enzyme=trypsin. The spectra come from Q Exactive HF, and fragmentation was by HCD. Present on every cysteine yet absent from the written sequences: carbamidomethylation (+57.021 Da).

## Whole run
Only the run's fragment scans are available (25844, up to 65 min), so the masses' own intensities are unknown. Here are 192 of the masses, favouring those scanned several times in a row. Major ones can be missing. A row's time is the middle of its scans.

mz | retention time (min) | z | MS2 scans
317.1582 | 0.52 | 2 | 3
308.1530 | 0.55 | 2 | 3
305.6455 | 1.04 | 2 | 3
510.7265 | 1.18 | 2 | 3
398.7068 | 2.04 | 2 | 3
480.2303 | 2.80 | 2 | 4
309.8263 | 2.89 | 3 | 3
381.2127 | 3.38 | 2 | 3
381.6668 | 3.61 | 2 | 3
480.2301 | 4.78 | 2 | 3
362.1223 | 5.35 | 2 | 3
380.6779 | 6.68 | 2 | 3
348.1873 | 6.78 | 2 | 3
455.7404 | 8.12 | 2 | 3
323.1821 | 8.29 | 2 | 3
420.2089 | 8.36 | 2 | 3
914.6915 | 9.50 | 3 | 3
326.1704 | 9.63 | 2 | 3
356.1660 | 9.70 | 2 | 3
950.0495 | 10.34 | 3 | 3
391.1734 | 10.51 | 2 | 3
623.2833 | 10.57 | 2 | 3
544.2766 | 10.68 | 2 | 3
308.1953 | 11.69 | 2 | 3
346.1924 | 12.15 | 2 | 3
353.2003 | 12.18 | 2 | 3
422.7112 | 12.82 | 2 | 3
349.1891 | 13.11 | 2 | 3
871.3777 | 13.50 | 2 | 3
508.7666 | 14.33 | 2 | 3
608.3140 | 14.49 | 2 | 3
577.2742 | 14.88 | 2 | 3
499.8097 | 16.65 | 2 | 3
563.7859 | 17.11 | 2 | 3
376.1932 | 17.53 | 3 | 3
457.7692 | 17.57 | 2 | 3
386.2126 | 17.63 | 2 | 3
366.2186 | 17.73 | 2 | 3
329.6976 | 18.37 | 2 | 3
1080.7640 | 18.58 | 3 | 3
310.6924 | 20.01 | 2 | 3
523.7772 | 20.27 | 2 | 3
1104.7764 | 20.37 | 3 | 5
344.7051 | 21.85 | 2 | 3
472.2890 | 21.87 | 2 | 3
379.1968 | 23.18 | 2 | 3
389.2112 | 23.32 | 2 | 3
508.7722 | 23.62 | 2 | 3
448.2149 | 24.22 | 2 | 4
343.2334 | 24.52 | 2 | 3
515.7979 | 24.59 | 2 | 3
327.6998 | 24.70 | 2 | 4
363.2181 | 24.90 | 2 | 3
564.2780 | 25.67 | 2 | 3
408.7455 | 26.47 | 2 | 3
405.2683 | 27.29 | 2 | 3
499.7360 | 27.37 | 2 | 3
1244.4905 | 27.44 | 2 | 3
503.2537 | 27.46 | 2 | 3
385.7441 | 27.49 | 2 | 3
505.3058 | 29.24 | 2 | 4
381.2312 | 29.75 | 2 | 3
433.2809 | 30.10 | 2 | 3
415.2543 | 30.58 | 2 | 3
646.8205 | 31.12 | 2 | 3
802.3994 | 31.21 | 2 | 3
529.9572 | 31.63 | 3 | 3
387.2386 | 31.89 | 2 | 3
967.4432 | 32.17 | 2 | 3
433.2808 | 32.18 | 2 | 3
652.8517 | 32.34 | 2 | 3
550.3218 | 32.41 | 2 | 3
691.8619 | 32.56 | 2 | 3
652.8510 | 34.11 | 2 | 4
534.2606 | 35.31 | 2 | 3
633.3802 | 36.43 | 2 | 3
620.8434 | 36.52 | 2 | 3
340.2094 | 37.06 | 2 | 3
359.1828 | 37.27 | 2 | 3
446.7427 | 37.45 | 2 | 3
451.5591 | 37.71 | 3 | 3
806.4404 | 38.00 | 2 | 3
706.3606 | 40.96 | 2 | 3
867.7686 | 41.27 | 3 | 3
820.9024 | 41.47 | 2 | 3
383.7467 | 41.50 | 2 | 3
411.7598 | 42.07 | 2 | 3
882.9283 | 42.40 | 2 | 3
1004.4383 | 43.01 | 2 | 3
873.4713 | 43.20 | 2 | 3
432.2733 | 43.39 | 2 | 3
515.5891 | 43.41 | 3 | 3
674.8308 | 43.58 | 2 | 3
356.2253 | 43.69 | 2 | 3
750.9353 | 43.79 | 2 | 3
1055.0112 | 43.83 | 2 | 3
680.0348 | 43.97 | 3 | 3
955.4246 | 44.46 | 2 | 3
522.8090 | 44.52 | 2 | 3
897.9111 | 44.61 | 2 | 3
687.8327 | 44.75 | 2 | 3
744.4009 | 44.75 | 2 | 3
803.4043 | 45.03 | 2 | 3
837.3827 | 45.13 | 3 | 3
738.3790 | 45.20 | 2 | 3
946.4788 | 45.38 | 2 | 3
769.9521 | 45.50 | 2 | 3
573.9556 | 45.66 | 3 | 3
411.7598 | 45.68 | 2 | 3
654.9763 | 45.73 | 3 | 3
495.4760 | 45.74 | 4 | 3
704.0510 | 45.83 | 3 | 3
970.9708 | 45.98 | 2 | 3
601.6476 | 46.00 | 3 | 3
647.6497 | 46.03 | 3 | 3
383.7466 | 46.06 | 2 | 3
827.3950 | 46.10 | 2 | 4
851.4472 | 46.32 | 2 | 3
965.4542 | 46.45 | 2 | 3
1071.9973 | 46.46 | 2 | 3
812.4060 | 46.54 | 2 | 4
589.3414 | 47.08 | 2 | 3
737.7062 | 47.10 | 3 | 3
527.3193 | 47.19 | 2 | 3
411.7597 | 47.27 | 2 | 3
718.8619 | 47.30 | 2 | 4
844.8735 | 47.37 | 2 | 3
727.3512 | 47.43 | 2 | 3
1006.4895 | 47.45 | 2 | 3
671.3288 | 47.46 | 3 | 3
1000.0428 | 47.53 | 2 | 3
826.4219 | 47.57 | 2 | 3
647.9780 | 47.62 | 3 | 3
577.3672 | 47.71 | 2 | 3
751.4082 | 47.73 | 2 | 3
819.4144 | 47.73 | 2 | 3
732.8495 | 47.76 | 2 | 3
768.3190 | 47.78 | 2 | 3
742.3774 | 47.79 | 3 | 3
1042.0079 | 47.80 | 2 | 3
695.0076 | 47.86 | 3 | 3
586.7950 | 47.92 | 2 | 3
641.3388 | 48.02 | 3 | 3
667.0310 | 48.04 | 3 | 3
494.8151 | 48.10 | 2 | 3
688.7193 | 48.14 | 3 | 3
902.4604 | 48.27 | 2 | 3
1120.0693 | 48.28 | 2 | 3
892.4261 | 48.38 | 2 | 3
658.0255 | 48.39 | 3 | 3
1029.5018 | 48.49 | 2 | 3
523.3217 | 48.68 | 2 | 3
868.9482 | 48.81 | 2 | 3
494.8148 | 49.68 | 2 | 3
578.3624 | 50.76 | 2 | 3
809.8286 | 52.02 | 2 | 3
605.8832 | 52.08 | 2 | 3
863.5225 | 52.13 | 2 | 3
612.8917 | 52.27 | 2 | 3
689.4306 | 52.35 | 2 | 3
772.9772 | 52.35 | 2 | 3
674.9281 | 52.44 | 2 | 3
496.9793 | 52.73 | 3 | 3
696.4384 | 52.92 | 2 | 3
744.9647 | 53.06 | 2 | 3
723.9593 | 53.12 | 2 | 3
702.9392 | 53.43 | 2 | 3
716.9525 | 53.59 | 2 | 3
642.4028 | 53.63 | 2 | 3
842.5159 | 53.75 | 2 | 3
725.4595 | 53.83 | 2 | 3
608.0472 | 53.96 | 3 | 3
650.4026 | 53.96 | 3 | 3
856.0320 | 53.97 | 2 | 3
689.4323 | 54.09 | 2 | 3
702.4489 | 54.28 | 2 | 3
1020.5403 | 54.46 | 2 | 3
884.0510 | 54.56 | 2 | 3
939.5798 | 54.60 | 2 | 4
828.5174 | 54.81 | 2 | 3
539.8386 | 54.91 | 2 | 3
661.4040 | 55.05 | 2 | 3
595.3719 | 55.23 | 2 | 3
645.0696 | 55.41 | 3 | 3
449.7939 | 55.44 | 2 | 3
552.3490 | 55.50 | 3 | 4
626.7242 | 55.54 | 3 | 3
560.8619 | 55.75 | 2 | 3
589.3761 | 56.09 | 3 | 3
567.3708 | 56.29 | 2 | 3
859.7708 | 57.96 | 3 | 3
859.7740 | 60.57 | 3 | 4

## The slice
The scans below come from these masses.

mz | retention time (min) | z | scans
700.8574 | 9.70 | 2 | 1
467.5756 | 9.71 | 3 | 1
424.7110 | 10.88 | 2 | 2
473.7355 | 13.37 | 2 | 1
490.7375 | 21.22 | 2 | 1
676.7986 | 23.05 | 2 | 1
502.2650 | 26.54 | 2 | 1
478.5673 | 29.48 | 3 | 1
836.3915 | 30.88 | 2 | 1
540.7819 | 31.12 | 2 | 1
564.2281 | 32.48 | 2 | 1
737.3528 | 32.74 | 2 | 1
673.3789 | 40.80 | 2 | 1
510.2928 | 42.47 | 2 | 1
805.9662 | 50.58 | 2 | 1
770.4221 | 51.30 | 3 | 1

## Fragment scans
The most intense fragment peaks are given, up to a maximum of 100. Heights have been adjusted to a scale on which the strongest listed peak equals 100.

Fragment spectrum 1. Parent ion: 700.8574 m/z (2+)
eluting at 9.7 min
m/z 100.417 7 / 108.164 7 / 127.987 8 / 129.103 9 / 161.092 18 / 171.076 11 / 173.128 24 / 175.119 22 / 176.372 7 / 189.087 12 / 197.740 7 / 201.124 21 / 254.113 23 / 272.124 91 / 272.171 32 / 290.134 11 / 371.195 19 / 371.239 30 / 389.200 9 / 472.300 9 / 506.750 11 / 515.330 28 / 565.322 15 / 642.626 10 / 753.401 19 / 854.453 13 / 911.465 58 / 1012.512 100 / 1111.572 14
Peptide matches:
#1 STTVTGTSTGHPVR - firm
Fragment matches:
- 1012.512: y10+
- 272.124: b3-H2O+
- 911.465: y9+
- 371.239: y3+
- 173.128: int(TV-CO)
- 175.119: y1+
- 201.124: int(TV)
- 753.401: y7+
- 371.195: b4-H2O+
- 161.092: a2+
- 565.322: y5+
- 1111.572: y11+
- 854.453: y8+
- 189.087: b2+
- 171.076: b2-H2O+
- 290.134: b3+
- 389.200: b4+

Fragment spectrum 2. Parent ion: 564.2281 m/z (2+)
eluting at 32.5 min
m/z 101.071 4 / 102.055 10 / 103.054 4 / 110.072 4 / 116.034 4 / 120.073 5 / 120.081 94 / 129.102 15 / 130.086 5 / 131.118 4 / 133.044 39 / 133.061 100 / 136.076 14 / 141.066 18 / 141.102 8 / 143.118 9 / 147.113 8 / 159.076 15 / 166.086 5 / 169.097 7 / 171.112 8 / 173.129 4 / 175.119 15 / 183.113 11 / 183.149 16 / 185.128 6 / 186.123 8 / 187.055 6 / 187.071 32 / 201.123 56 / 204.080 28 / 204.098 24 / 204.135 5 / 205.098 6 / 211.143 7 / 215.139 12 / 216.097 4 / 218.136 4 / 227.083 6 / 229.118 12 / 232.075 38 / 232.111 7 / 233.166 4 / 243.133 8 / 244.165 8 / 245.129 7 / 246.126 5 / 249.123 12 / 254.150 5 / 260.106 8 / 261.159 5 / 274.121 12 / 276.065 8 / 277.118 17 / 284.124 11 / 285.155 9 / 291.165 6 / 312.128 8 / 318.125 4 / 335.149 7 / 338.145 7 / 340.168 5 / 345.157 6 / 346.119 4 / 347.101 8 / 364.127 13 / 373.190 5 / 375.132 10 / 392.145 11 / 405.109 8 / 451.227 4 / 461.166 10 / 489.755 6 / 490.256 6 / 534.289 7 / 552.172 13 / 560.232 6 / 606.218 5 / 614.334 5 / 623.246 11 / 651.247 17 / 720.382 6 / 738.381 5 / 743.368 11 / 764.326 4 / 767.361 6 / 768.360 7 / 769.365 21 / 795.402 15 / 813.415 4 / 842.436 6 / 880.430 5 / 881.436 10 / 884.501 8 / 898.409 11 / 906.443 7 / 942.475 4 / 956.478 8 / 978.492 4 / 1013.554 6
Peptide matches:
#1 FEDCVICAN - firm
Fragment matches:
- 133.061: y1+
- 120.081: immonium F
- 133.044: immonium C(cam)
- 187.071: y2-NH3+
- 204.098: y2+
- 277.118: b2+
- 651.247: b5+
- 552.172: b4+
- 364.127: y3+
- 249.123: a2+
- 392.145: b3+
- 623.246: a5+
- 102.055: immonium E
- 375.132: int(DCV)
- 405.109: int(EDC)
- 347.101: y3-NH3+
- 345.157: int(ICA)
- 373.190: int(CVI)
- 346.119: y3-H2O+
- 116.034: y1-NH3+
- 764.326: b6+

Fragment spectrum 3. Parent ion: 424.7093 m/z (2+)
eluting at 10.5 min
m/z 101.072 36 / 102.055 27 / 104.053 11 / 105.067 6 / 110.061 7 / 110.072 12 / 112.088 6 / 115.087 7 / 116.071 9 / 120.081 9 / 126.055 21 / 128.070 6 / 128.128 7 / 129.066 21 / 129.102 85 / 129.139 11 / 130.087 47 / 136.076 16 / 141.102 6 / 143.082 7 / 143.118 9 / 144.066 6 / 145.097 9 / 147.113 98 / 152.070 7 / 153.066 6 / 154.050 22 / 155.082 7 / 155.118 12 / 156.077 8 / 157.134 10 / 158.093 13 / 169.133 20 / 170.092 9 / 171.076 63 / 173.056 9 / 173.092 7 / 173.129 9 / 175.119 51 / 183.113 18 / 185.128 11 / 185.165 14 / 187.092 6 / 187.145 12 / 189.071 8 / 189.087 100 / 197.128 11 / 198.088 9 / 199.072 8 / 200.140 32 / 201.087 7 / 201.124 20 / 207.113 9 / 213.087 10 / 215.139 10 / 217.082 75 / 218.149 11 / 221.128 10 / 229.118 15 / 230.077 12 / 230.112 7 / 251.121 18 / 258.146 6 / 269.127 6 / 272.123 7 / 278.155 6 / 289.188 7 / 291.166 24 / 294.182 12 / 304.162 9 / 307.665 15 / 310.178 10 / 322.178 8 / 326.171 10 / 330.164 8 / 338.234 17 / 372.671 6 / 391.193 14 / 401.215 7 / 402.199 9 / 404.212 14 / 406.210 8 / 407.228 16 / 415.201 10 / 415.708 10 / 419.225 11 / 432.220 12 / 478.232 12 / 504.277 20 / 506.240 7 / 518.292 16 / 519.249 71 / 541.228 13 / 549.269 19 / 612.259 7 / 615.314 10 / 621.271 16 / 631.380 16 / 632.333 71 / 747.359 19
Peptide matches:
#1 TDLSQER - firm
Fragment matches:
- 189.087: a2+
- 217.082: b2+
- 519.249: y4+
- 632.333: y5+
- 175.119: y1+
- 101.072: immonium Q
- 102.055: immonium E
- 747.359: y6+
- 251.121: y4-H2O++
- 307.665: y5-H2O++
- 158.093: y1-NH3+
- 432.220: y3+
- 415.201: y3-NH3+
- 415.708: prec-H2O++
- 615.314: y5-NH3+
- 304.162: y2+
- 199.072: b2-H2O+
- 330.164: b3+
- 112.088: immonium R-NH3

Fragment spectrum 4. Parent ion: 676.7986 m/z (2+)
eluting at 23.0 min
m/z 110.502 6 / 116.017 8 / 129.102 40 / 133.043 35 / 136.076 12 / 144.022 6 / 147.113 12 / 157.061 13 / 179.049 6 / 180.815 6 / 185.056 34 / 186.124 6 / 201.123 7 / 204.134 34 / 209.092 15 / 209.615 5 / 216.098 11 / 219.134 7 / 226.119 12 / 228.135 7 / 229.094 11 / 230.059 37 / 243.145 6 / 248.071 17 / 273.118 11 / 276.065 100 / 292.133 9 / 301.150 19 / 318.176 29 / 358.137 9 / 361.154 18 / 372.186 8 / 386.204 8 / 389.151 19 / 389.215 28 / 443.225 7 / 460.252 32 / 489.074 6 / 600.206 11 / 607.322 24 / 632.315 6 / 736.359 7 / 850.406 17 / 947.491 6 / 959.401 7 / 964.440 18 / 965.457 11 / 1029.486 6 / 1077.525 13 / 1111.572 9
Peptide matches:
#1 CDINNEFAANGK - firm
Fragment matches:
- 276.065: b2+
- 129.102: y1-H2O+
- 133.043: a1+
- 204.134: y2+
- 460.252: y5+
- 318.176: y3+
- 389.215: y4+
- 607.322: y6+
- 389.151: b3+
- 301.150: y3-NH3+
- 964.440: y9+
- 361.154: a3+
- 248.071: a2+
- 850.406: y8+
- 1077.525: y10+
- 147.113: y1+
- 229.094: int(NN)
- 600.206: b5-NH3+
- 358.137: int(NNE)
- 372.186: y4-NH3+
- 736.359: y7+
- 443.225: y5-NH3+
- 228.135: int(IN)
- 186.124: y2-H2O+

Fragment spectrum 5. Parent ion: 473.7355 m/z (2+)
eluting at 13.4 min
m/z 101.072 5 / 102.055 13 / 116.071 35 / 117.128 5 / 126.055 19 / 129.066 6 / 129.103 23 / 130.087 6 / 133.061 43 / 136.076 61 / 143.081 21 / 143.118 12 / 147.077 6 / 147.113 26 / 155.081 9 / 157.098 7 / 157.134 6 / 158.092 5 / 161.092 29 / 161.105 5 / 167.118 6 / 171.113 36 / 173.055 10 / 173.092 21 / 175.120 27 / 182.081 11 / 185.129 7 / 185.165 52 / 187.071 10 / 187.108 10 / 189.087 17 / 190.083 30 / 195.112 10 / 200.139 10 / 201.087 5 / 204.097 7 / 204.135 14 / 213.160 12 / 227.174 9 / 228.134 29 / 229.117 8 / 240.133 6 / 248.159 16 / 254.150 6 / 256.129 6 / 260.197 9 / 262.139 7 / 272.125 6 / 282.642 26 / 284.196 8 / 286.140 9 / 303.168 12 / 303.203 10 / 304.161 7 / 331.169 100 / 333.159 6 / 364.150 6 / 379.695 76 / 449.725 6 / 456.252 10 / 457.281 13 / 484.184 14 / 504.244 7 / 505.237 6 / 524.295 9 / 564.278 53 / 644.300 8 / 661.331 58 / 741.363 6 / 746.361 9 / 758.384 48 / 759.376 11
Peptide matches:
#1 STPPPYER - good
Fragment matches:
- 331.169: y5++
- 379.695: y6++
- 136.076: immonium Y
- 661.331: y5+
- 564.278: y4+
- 758.384: y6+
- 161.092: a2+
- 175.120: y1+
- 282.642: y4++
- 189.087: b2+
- 102.055: immonium E
- 195.112: int(PP)
- 286.140: b3+
- 644.300: y5-NH3+
- 304.161: y2+
- 167.118: int(PP-CO)
- 741.363: y6-NH3+
- 158.092: y1-NH3+

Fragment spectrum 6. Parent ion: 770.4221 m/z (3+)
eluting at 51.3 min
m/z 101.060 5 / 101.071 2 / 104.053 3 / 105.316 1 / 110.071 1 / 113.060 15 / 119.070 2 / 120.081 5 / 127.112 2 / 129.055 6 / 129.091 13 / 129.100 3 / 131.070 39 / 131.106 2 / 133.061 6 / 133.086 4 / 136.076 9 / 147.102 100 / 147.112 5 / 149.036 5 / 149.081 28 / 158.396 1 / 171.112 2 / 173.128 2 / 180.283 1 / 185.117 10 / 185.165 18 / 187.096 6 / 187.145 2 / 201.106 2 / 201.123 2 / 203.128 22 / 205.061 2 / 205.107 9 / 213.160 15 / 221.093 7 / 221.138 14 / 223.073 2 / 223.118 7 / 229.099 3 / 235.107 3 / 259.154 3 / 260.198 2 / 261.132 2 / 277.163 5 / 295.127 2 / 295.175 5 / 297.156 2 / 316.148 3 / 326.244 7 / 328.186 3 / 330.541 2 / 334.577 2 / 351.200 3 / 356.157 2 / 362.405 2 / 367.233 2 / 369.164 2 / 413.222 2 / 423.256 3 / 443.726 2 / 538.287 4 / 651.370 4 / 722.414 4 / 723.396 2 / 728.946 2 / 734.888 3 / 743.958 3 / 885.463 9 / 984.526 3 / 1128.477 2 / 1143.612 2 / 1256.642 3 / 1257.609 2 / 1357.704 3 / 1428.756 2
Peptide matches:
#1 VILVDPMLATGGSAVYAIDYLK - firm
Fragment matches:
- 185.165: a2+
- 213.160: b2+
- 885.463: y7+
- 136.076: immonium Y
- 326.244: b3+
- 147.112: y1+
- 538.287: y4+
- 651.370: y5+
- 722.414: y6+
- 104.053: immonium M
- 423.256: y3+
- 984.526: y8+
- 1357.704: y13+
- 1256.642: y12+
- 260.198: y2+
- 1428.756: y14+
- 261.132: y4-NH3++

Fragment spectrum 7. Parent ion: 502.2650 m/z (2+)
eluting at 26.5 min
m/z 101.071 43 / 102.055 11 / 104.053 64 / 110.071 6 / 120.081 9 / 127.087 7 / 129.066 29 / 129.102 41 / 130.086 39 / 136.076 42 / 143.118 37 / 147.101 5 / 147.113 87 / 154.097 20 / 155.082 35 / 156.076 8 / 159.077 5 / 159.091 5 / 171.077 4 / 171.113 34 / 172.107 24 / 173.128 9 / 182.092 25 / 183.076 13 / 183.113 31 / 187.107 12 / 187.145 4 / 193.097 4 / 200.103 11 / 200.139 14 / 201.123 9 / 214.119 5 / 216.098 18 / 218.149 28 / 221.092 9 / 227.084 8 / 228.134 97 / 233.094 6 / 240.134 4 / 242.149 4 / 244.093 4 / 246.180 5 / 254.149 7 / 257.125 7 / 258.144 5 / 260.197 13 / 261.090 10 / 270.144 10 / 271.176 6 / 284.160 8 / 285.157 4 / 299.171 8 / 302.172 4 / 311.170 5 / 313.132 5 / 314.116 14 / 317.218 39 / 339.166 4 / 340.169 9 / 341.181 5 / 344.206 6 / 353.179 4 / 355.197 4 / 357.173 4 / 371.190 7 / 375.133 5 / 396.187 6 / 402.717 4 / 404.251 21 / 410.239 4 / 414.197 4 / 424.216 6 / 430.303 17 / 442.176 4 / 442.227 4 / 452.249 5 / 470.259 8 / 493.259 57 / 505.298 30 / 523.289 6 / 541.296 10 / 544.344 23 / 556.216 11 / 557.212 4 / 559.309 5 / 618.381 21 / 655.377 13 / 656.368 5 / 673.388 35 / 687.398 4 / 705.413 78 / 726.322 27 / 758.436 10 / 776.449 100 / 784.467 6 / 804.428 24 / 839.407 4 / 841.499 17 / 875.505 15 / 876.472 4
Peptide matches:
#1 QAMENLGIK - firm
Fragment matches:
- 147.113: y1+
- 104.053: immonium M
- 493.259: prec-H2O++
- 101.071: a1+
- 129.102: y1-H2O+
- 317.218: y3+
- 130.086: y1-NH3+
- 673.388: y6+
- 726.322: b7-H2O+
- 182.092: b2-H2O+
- 804.428: y7+
- 172.107: a2+
- 544.344: y5+
- 430.303: y4+
- 314.116: b3-NH3+
- 655.377: y6-H2O+
- 260.197: y2+
- 183.076: b2-NH3+
- 556.216: b5-H2O+
- 200.103: b2+
- 102.055: immonium E
- 375.133: int(MEN)
- 313.132: b3-H2O+
- 402.717: y7++
- 414.197: int(ENLG)
- 442.176: b4-H2O+
- 285.157: int(NLG)
- 839.407: b8-H2O+

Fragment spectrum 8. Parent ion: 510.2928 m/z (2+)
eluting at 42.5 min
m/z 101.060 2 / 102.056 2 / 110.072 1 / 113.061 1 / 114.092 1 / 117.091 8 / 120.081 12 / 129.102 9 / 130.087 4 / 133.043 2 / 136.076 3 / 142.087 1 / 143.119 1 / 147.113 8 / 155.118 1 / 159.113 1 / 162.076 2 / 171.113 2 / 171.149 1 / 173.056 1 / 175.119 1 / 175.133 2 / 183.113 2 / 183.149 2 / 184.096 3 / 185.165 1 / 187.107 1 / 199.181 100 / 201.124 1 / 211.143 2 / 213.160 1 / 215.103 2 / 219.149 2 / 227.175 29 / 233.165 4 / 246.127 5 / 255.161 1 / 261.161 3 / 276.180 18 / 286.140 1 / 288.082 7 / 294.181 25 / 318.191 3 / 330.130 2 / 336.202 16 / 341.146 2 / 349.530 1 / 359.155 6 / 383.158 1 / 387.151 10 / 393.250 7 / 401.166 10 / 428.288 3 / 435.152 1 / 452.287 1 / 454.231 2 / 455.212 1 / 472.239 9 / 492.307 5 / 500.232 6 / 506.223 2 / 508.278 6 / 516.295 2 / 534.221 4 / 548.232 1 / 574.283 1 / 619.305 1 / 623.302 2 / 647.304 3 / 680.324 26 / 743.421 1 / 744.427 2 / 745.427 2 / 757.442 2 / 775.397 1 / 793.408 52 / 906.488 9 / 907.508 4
Peptide matches:
#1 IIIGDDVFK - firm
Fragment matches:
- 199.181: a2+
- 793.408: y7+
- 227.175: b2+
- 680.324: y6+
- 294.181: y2+
- 120.081: immonium F
- 401.166: int(IGDD)
- 387.151: int(GDDV)
- 129.102: y1-H2O+
- 906.488: y8+
- 147.113: y1+
- 393.250: y3+
- 288.082: int(GDD)
- 508.278: y4+
- 246.127: y4-NH3++
- 130.087: y1-NH3+
- 623.302: y5+
- 215.103: int(DV)
- 171.113: int(IG)
- 330.130: int(DDV)
- 775.397: y7-H2O+
- 286.140: int(IGD)
- 173.056: int(GD)
- 143.119: int(IG-CO)
- 187.107: int(DV-CO)

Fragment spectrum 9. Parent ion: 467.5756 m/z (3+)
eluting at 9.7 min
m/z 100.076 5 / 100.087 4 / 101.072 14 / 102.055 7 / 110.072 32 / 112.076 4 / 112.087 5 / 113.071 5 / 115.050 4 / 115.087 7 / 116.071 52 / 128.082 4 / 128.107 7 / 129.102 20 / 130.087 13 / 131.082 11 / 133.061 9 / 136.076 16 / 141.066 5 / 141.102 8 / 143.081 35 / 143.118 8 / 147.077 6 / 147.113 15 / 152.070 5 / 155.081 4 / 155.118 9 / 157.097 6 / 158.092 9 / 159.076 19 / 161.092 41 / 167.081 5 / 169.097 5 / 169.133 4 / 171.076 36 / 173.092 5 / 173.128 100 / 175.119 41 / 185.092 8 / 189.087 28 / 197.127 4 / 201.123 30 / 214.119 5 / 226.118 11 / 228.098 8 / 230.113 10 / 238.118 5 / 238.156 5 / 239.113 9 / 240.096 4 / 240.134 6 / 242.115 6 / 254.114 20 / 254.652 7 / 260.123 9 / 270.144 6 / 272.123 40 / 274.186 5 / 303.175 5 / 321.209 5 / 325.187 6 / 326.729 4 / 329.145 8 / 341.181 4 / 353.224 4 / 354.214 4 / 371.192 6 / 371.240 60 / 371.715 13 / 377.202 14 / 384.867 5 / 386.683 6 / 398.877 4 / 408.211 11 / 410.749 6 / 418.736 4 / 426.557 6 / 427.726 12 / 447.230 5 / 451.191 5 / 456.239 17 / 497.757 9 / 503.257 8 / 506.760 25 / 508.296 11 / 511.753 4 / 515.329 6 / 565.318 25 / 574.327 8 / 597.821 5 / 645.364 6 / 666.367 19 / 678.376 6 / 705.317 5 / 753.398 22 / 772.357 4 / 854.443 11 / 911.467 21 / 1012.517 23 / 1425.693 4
Same neutral mass as scan 1, at another charge and at about the same time. Shared peaks include scan 1's b2+, y1+, y3+, y5+, y7+, y8+, y9+ and y10+.
Peptide matches:
#1 STTVTGTSTGHPVR - firm
Fragment matches:
- 173.128: int(TV-CO)
- 371.240: y3+
- 161.092: a2+
- 175.119: y1+
- 272.123: b3-H2O+
- 171.076: b2-H2O+
- 110.072: immonium H
- 201.123: int(TV)
- 189.087: b2+
- 506.760: y10++
- 565.318: y5+
- 1012.517: y10+
- 753.398: y7+
- 911.467: y9+
- 159.076: int(TG)
- 666.367: y6+
- 456.239: y9++
- 377.202: y7++
- 427.726: y8++
- 508.296: y4+
- 131.082: int(TG-CO)
- 854.443: y8+
- 497.757: y10-H2O++
- 260.123: int(TGT)
- 158.092: y1-NH3+
- 254.652: y4++
- 242.115: int(TGT-H2O)
- 371.192: b4-H2O+
- 447.230: y9-H2O++
- 274.186: y2+
- 141.066: int(TG-H2O)
- 112.087: immonium R-NH3
- 197.127: int(PV)
- 354.214: y3-NH3+
- 169.133: int(PV-CO)

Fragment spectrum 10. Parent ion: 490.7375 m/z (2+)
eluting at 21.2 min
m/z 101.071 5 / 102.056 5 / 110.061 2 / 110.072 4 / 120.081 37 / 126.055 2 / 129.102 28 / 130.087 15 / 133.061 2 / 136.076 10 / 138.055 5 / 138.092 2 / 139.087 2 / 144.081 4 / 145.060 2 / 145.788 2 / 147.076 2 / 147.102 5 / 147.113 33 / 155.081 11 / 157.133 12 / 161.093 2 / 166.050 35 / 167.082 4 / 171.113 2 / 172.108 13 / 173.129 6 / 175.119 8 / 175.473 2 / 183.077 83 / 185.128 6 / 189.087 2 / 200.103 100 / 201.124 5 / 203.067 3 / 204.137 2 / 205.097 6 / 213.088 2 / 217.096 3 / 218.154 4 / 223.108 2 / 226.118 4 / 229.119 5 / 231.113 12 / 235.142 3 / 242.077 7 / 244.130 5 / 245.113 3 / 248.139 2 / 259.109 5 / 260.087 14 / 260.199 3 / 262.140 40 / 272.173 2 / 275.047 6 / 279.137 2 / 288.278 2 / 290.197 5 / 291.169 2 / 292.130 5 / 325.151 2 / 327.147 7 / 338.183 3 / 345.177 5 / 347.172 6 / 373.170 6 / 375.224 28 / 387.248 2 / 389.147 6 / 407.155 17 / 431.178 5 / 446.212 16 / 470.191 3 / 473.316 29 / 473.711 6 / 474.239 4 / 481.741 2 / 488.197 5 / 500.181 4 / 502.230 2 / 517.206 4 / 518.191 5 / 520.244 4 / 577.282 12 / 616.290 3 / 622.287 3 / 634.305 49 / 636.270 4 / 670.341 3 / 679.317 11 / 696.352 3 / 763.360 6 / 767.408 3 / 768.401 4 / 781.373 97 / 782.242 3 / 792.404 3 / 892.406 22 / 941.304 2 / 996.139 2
Peptide matches:
#1 AQFGSDLDK - firm
Fragment matches:
- 200.103: b2+
- 781.373: y7+
- 183.077: b2-NH3+
- 634.305: y6+
- 262.140: y2+
- 120.081: immonium F
- 147.113: y1+
- 129.102: y1-H2O+
- 375.224: y3+
- 892.406: y8-NH3+
- 407.155: int(FGSD)
- 446.212: y8-H2O++
- 130.087: y1-NH3+
- 260.087: int(GSD)
- 172.108: a2+
- 577.282: y5+
- 242.077: int(GSD-H2O)
- 205.097: int(FG)
- 373.170: int(GSDL)
- 763.360: y7-H2O+
- 347.172: b3+
- 101.071: immonium Q
- 244.130: y2-H2O+
- 292.130: int(FGS)
- 201.124: int(DL-CO)
- 229.119: int(DL)
- 431.178: int(SDLD)
- 245.113: y2-NH3+
- 203.067: int(SD)
- 616.290: y6-H2O+
- 145.060: int(GS)

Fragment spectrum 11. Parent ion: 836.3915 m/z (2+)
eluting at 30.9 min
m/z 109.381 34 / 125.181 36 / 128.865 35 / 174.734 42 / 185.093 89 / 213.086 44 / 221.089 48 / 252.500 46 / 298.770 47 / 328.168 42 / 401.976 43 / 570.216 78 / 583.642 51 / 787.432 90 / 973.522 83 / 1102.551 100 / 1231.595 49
Peptide matches:
#1 DPNNEESVNIENAVK - good
Fragment matches:
- 787.432: y7+
- 185.093: a2+
- 973.522: y9+
- 570.216: b5+
- 1231.595: y11+
- 213.086: b2+

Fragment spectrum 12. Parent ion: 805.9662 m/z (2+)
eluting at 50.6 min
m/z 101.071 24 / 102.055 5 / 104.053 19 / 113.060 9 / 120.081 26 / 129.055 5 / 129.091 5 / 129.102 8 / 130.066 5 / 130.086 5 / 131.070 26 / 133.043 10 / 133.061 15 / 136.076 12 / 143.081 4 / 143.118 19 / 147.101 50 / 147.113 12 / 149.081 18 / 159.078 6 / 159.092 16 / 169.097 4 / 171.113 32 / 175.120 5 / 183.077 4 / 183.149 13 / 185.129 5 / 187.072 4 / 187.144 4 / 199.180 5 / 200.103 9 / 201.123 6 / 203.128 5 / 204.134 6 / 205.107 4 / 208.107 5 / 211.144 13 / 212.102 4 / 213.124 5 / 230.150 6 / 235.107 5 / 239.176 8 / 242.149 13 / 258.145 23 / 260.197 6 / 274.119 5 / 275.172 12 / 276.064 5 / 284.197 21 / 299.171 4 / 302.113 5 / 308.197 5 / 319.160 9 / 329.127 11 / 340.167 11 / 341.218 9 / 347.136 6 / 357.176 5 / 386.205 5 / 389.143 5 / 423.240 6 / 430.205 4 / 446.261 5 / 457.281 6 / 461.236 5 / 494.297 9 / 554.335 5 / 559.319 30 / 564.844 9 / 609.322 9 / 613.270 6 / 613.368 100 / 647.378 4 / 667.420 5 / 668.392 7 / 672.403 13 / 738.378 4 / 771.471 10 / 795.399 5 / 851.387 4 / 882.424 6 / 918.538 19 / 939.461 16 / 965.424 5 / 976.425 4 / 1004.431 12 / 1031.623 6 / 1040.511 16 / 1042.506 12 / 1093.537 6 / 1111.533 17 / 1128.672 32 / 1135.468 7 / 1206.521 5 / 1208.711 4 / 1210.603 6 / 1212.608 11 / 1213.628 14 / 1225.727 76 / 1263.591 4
Peptide matches:
#1 SGIQPPIFVIPSLSR - firm
Fragment matches:
- 613.368: y11++
- 1225.727: y11+
- 1128.672: y10+
- 559.319: y5+
- 120.081: immonium F
- 101.071: immonium Q
- 258.145: b3+
- 918.538: y8+
- 672.403: y6+
- 771.471: y7+
- 564.844: y10++
- 668.392: y12-H2O++
- 230.150: a3+
- 457.281: int(PIFV)
- 1031.623: y9+
- 308.197: int(PPI)
- 386.205: b4+
- 554.335: int(PPIFV)
- 667.420: int(PPIFVI)
- 175.120: y1+
- 1208.711: y11-NH3+
- 299.171: int(GIQ)

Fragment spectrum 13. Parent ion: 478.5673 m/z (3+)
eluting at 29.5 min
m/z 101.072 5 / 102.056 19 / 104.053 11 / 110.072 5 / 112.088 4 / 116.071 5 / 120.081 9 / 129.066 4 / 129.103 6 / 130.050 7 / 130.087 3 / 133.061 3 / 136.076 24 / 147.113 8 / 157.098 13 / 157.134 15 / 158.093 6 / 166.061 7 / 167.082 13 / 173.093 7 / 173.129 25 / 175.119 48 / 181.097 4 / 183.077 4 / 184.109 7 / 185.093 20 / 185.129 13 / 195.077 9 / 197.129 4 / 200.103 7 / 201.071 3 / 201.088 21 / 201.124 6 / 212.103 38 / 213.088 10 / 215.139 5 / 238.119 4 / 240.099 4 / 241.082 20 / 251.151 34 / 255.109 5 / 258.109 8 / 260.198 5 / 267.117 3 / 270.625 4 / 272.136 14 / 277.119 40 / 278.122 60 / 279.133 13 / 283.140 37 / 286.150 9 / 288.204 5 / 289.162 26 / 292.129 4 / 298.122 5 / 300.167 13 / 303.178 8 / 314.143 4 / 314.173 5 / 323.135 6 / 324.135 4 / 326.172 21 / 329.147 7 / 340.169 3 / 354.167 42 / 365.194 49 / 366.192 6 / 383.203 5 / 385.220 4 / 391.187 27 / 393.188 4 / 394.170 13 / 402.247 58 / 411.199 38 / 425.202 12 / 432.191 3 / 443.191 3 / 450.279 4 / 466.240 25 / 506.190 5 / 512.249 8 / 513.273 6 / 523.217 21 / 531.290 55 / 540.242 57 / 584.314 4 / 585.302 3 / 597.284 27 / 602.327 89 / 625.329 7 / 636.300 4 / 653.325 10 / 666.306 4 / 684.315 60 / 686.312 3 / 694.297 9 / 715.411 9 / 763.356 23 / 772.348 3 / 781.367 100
Peptide matches:
#1 PNAQELPSMYQR - firm
Fragment matches:
- 781.367: y6+
- 684.315: y5+
- 540.242: b5+
- 175.119: y1+
- 212.103: b2+
- 411.199: b4+
- 283.140: b3+
- 597.284: y4+
- 391.187: y6++
- 466.240: y3+
- 136.076: immonium Y
- 763.356: y6-H2O+
- 523.217: b5-NH3+
- 102.056: immonium E
- 394.170: b4-NH3+
- 104.053: immonium M
- 653.325: b6+
- 286.150: y2-NH3+
- 195.077: b2-NH3+
- 303.178: y2+
- 512.249: y8++
- 329.147: int(AQE)
- 625.329: a6+
- 184.109: a2+
- 158.093: y1-NH3+
- 101.072: immonium Q
- 383.203: a4+
- 393.188: b4-H2O+
- 636.300: b6-NH3+
- 666.306: y5-H2O+
- 112.088: immonium R-NH3
- 443.191: int(NAQE)

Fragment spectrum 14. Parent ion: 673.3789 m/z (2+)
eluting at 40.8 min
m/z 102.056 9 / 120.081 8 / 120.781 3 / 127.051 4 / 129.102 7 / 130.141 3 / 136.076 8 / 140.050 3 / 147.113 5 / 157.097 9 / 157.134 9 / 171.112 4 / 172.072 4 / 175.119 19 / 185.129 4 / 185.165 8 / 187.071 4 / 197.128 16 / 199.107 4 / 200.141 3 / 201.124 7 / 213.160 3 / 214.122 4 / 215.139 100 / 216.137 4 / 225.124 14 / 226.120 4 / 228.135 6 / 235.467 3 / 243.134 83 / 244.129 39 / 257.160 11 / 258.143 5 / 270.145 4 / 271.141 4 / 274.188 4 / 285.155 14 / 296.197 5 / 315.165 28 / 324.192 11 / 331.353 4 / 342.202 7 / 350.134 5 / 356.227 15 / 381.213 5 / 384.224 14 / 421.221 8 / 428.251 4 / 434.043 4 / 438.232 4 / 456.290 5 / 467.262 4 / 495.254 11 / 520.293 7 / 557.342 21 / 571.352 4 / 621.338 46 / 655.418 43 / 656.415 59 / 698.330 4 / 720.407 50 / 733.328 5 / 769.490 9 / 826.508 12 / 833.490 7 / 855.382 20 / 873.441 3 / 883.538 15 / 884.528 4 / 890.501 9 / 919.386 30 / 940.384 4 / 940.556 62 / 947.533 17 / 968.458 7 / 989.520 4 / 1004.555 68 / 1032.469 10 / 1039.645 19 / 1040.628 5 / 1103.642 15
Peptide matches:
#1 ELVGGGLVTVM(+15.99)VR - firm
Fragment matches:
- 215.139: a2+
- 243.134: b2+
- 1004.555: y10+
- 940.556: y10-CH4SO+
- 720.407: y6+
- 621.338: y5+
- 557.342: y5-CH4SO+
- 175.119: y1+
- 947.533: y9+
- 883.538: y9-CH4SO+
- 225.124: b2-H2O+
- 285.155: int(GGGL)
- 495.254: b6-H2O+
- 257.160: y2-NH3+
- 324.192: b3-H2O+
- 769.490: y7-CH4SO+
- 102.056: a1+
- 157.097: int(VG)
- 185.165: int(LV-CO)
- 421.221: y3+
- 833.490: y7+
- 520.293: y4+
- 342.202: b3+
- 201.124: int(VT)
- 129.102: int(VG-CO)
- 228.135: int(GGL)
- 456.290: y4-CH4SO+
- 381.213: b4-H2O+
- 274.188: y2+
- 271.141: int(VGGG)
- 438.232: b5-H2O+
- 172.072: int(GGG)
- 171.112: int(GL)
- 213.160: int(LV)

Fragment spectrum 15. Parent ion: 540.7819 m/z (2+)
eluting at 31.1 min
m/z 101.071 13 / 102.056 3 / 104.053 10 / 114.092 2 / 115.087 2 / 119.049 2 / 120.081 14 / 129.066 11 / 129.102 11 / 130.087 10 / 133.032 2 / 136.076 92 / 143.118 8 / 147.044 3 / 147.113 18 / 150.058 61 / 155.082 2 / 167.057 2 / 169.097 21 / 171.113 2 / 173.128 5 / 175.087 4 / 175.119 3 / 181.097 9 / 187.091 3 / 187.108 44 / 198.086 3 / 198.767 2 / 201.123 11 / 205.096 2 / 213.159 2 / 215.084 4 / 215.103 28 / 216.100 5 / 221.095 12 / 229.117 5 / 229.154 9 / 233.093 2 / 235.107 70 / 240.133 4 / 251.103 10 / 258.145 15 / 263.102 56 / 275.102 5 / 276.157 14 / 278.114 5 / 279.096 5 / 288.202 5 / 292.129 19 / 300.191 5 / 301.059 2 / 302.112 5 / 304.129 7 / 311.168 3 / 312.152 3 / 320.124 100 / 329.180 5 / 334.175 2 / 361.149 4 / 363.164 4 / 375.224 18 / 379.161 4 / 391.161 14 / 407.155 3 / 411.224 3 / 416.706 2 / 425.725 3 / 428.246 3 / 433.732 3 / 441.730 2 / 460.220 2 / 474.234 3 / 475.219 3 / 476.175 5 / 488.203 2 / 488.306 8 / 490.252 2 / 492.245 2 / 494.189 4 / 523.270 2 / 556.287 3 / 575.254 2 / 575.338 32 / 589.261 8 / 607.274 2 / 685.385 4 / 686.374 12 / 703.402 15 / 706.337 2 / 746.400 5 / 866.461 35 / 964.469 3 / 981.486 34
Peptide matches:
#1 VDYQSLVEK - firm
Fragment matches:
- 136.076: immonium Y
- 187.108: a2+
- 866.461: y7+
- 981.486: y8+
- 575.338: y5+
- 215.103: b2+
- 147.113: y1+
- 375.224: y3+
- 703.402: y6+
- 258.145: y2-H2O+
- 276.157: y2+
- 101.071: immonium Q
- 686.374: y6-NH3+
- 129.102: y1-H2O+
- 130.087: y1-NH3+
- 488.306: y4+
- 300.191: int(SLV)
- 329.180: int(QSL)
- 685.385: y6-H2O+
- 494.189: int(DYQS)
- 361.149: int(YQS-H2O)
- 379.161: int(YQS)
- 102.056: immonium E
- 433.732: y7++
- 964.469: y8-NH3+
- 407.155: int(DYQ)
- 706.337: b6+
- 492.245: int(YQSL)

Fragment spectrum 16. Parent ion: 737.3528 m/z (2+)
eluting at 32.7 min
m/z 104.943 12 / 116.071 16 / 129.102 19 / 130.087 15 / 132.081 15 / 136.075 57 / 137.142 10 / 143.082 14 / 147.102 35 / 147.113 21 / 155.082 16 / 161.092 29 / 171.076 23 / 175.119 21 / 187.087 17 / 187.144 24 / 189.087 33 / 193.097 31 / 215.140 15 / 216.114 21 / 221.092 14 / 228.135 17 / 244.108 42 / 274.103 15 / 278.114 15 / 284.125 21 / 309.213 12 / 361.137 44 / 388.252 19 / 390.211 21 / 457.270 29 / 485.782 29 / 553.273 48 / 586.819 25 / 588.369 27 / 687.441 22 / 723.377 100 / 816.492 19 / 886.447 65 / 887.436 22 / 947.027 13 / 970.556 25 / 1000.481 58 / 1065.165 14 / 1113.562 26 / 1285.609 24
Peptide matches:
#1 STGDLNYGIYASGR - firm
Fragment matches:
- 723.377: y7+
- 886.447: y8+
- 1000.481: y9+
- 136.075: immonium Y
- 553.273: y5+
- 361.137: b4+
- 189.087: b2+
- 193.097: int(YG-CO)
- 161.092: a2+
- 1113.562: y10+
- 1285.609: y12+
- 171.076: b2-H2O+
- 390.211: y4+
- 175.119: y1+
- 228.135: int(LN)
- 274.103: int(TGD)
- 278.114: int(NY)
- 221.092: int(YG)

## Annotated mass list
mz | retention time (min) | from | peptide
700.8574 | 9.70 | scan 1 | STTVTGTSTGHPVR
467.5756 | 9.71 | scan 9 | STTVTGTSTGHPVR
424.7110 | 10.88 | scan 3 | TDLSQER
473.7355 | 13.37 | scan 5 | STPPPYER
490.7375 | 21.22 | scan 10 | AQFGSDLDK
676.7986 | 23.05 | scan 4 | CDINNEFAANGK
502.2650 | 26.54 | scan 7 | QAMENLGIK
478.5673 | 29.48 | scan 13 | PNAQELPSMYQR
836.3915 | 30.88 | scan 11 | DPNNEESVNIENAVK
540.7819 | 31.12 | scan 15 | VDYQSLVEK
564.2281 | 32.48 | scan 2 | FEDCVICAN
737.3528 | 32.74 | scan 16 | STGDLNYGIYASGR
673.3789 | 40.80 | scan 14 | ELVGGGLVTVM(+15.99)VR
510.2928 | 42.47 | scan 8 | IIIGDDVFK
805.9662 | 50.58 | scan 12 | SGIQPPIFVIPSLSR
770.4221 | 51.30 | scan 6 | VILVDPMLATGGSAVYAIDYLK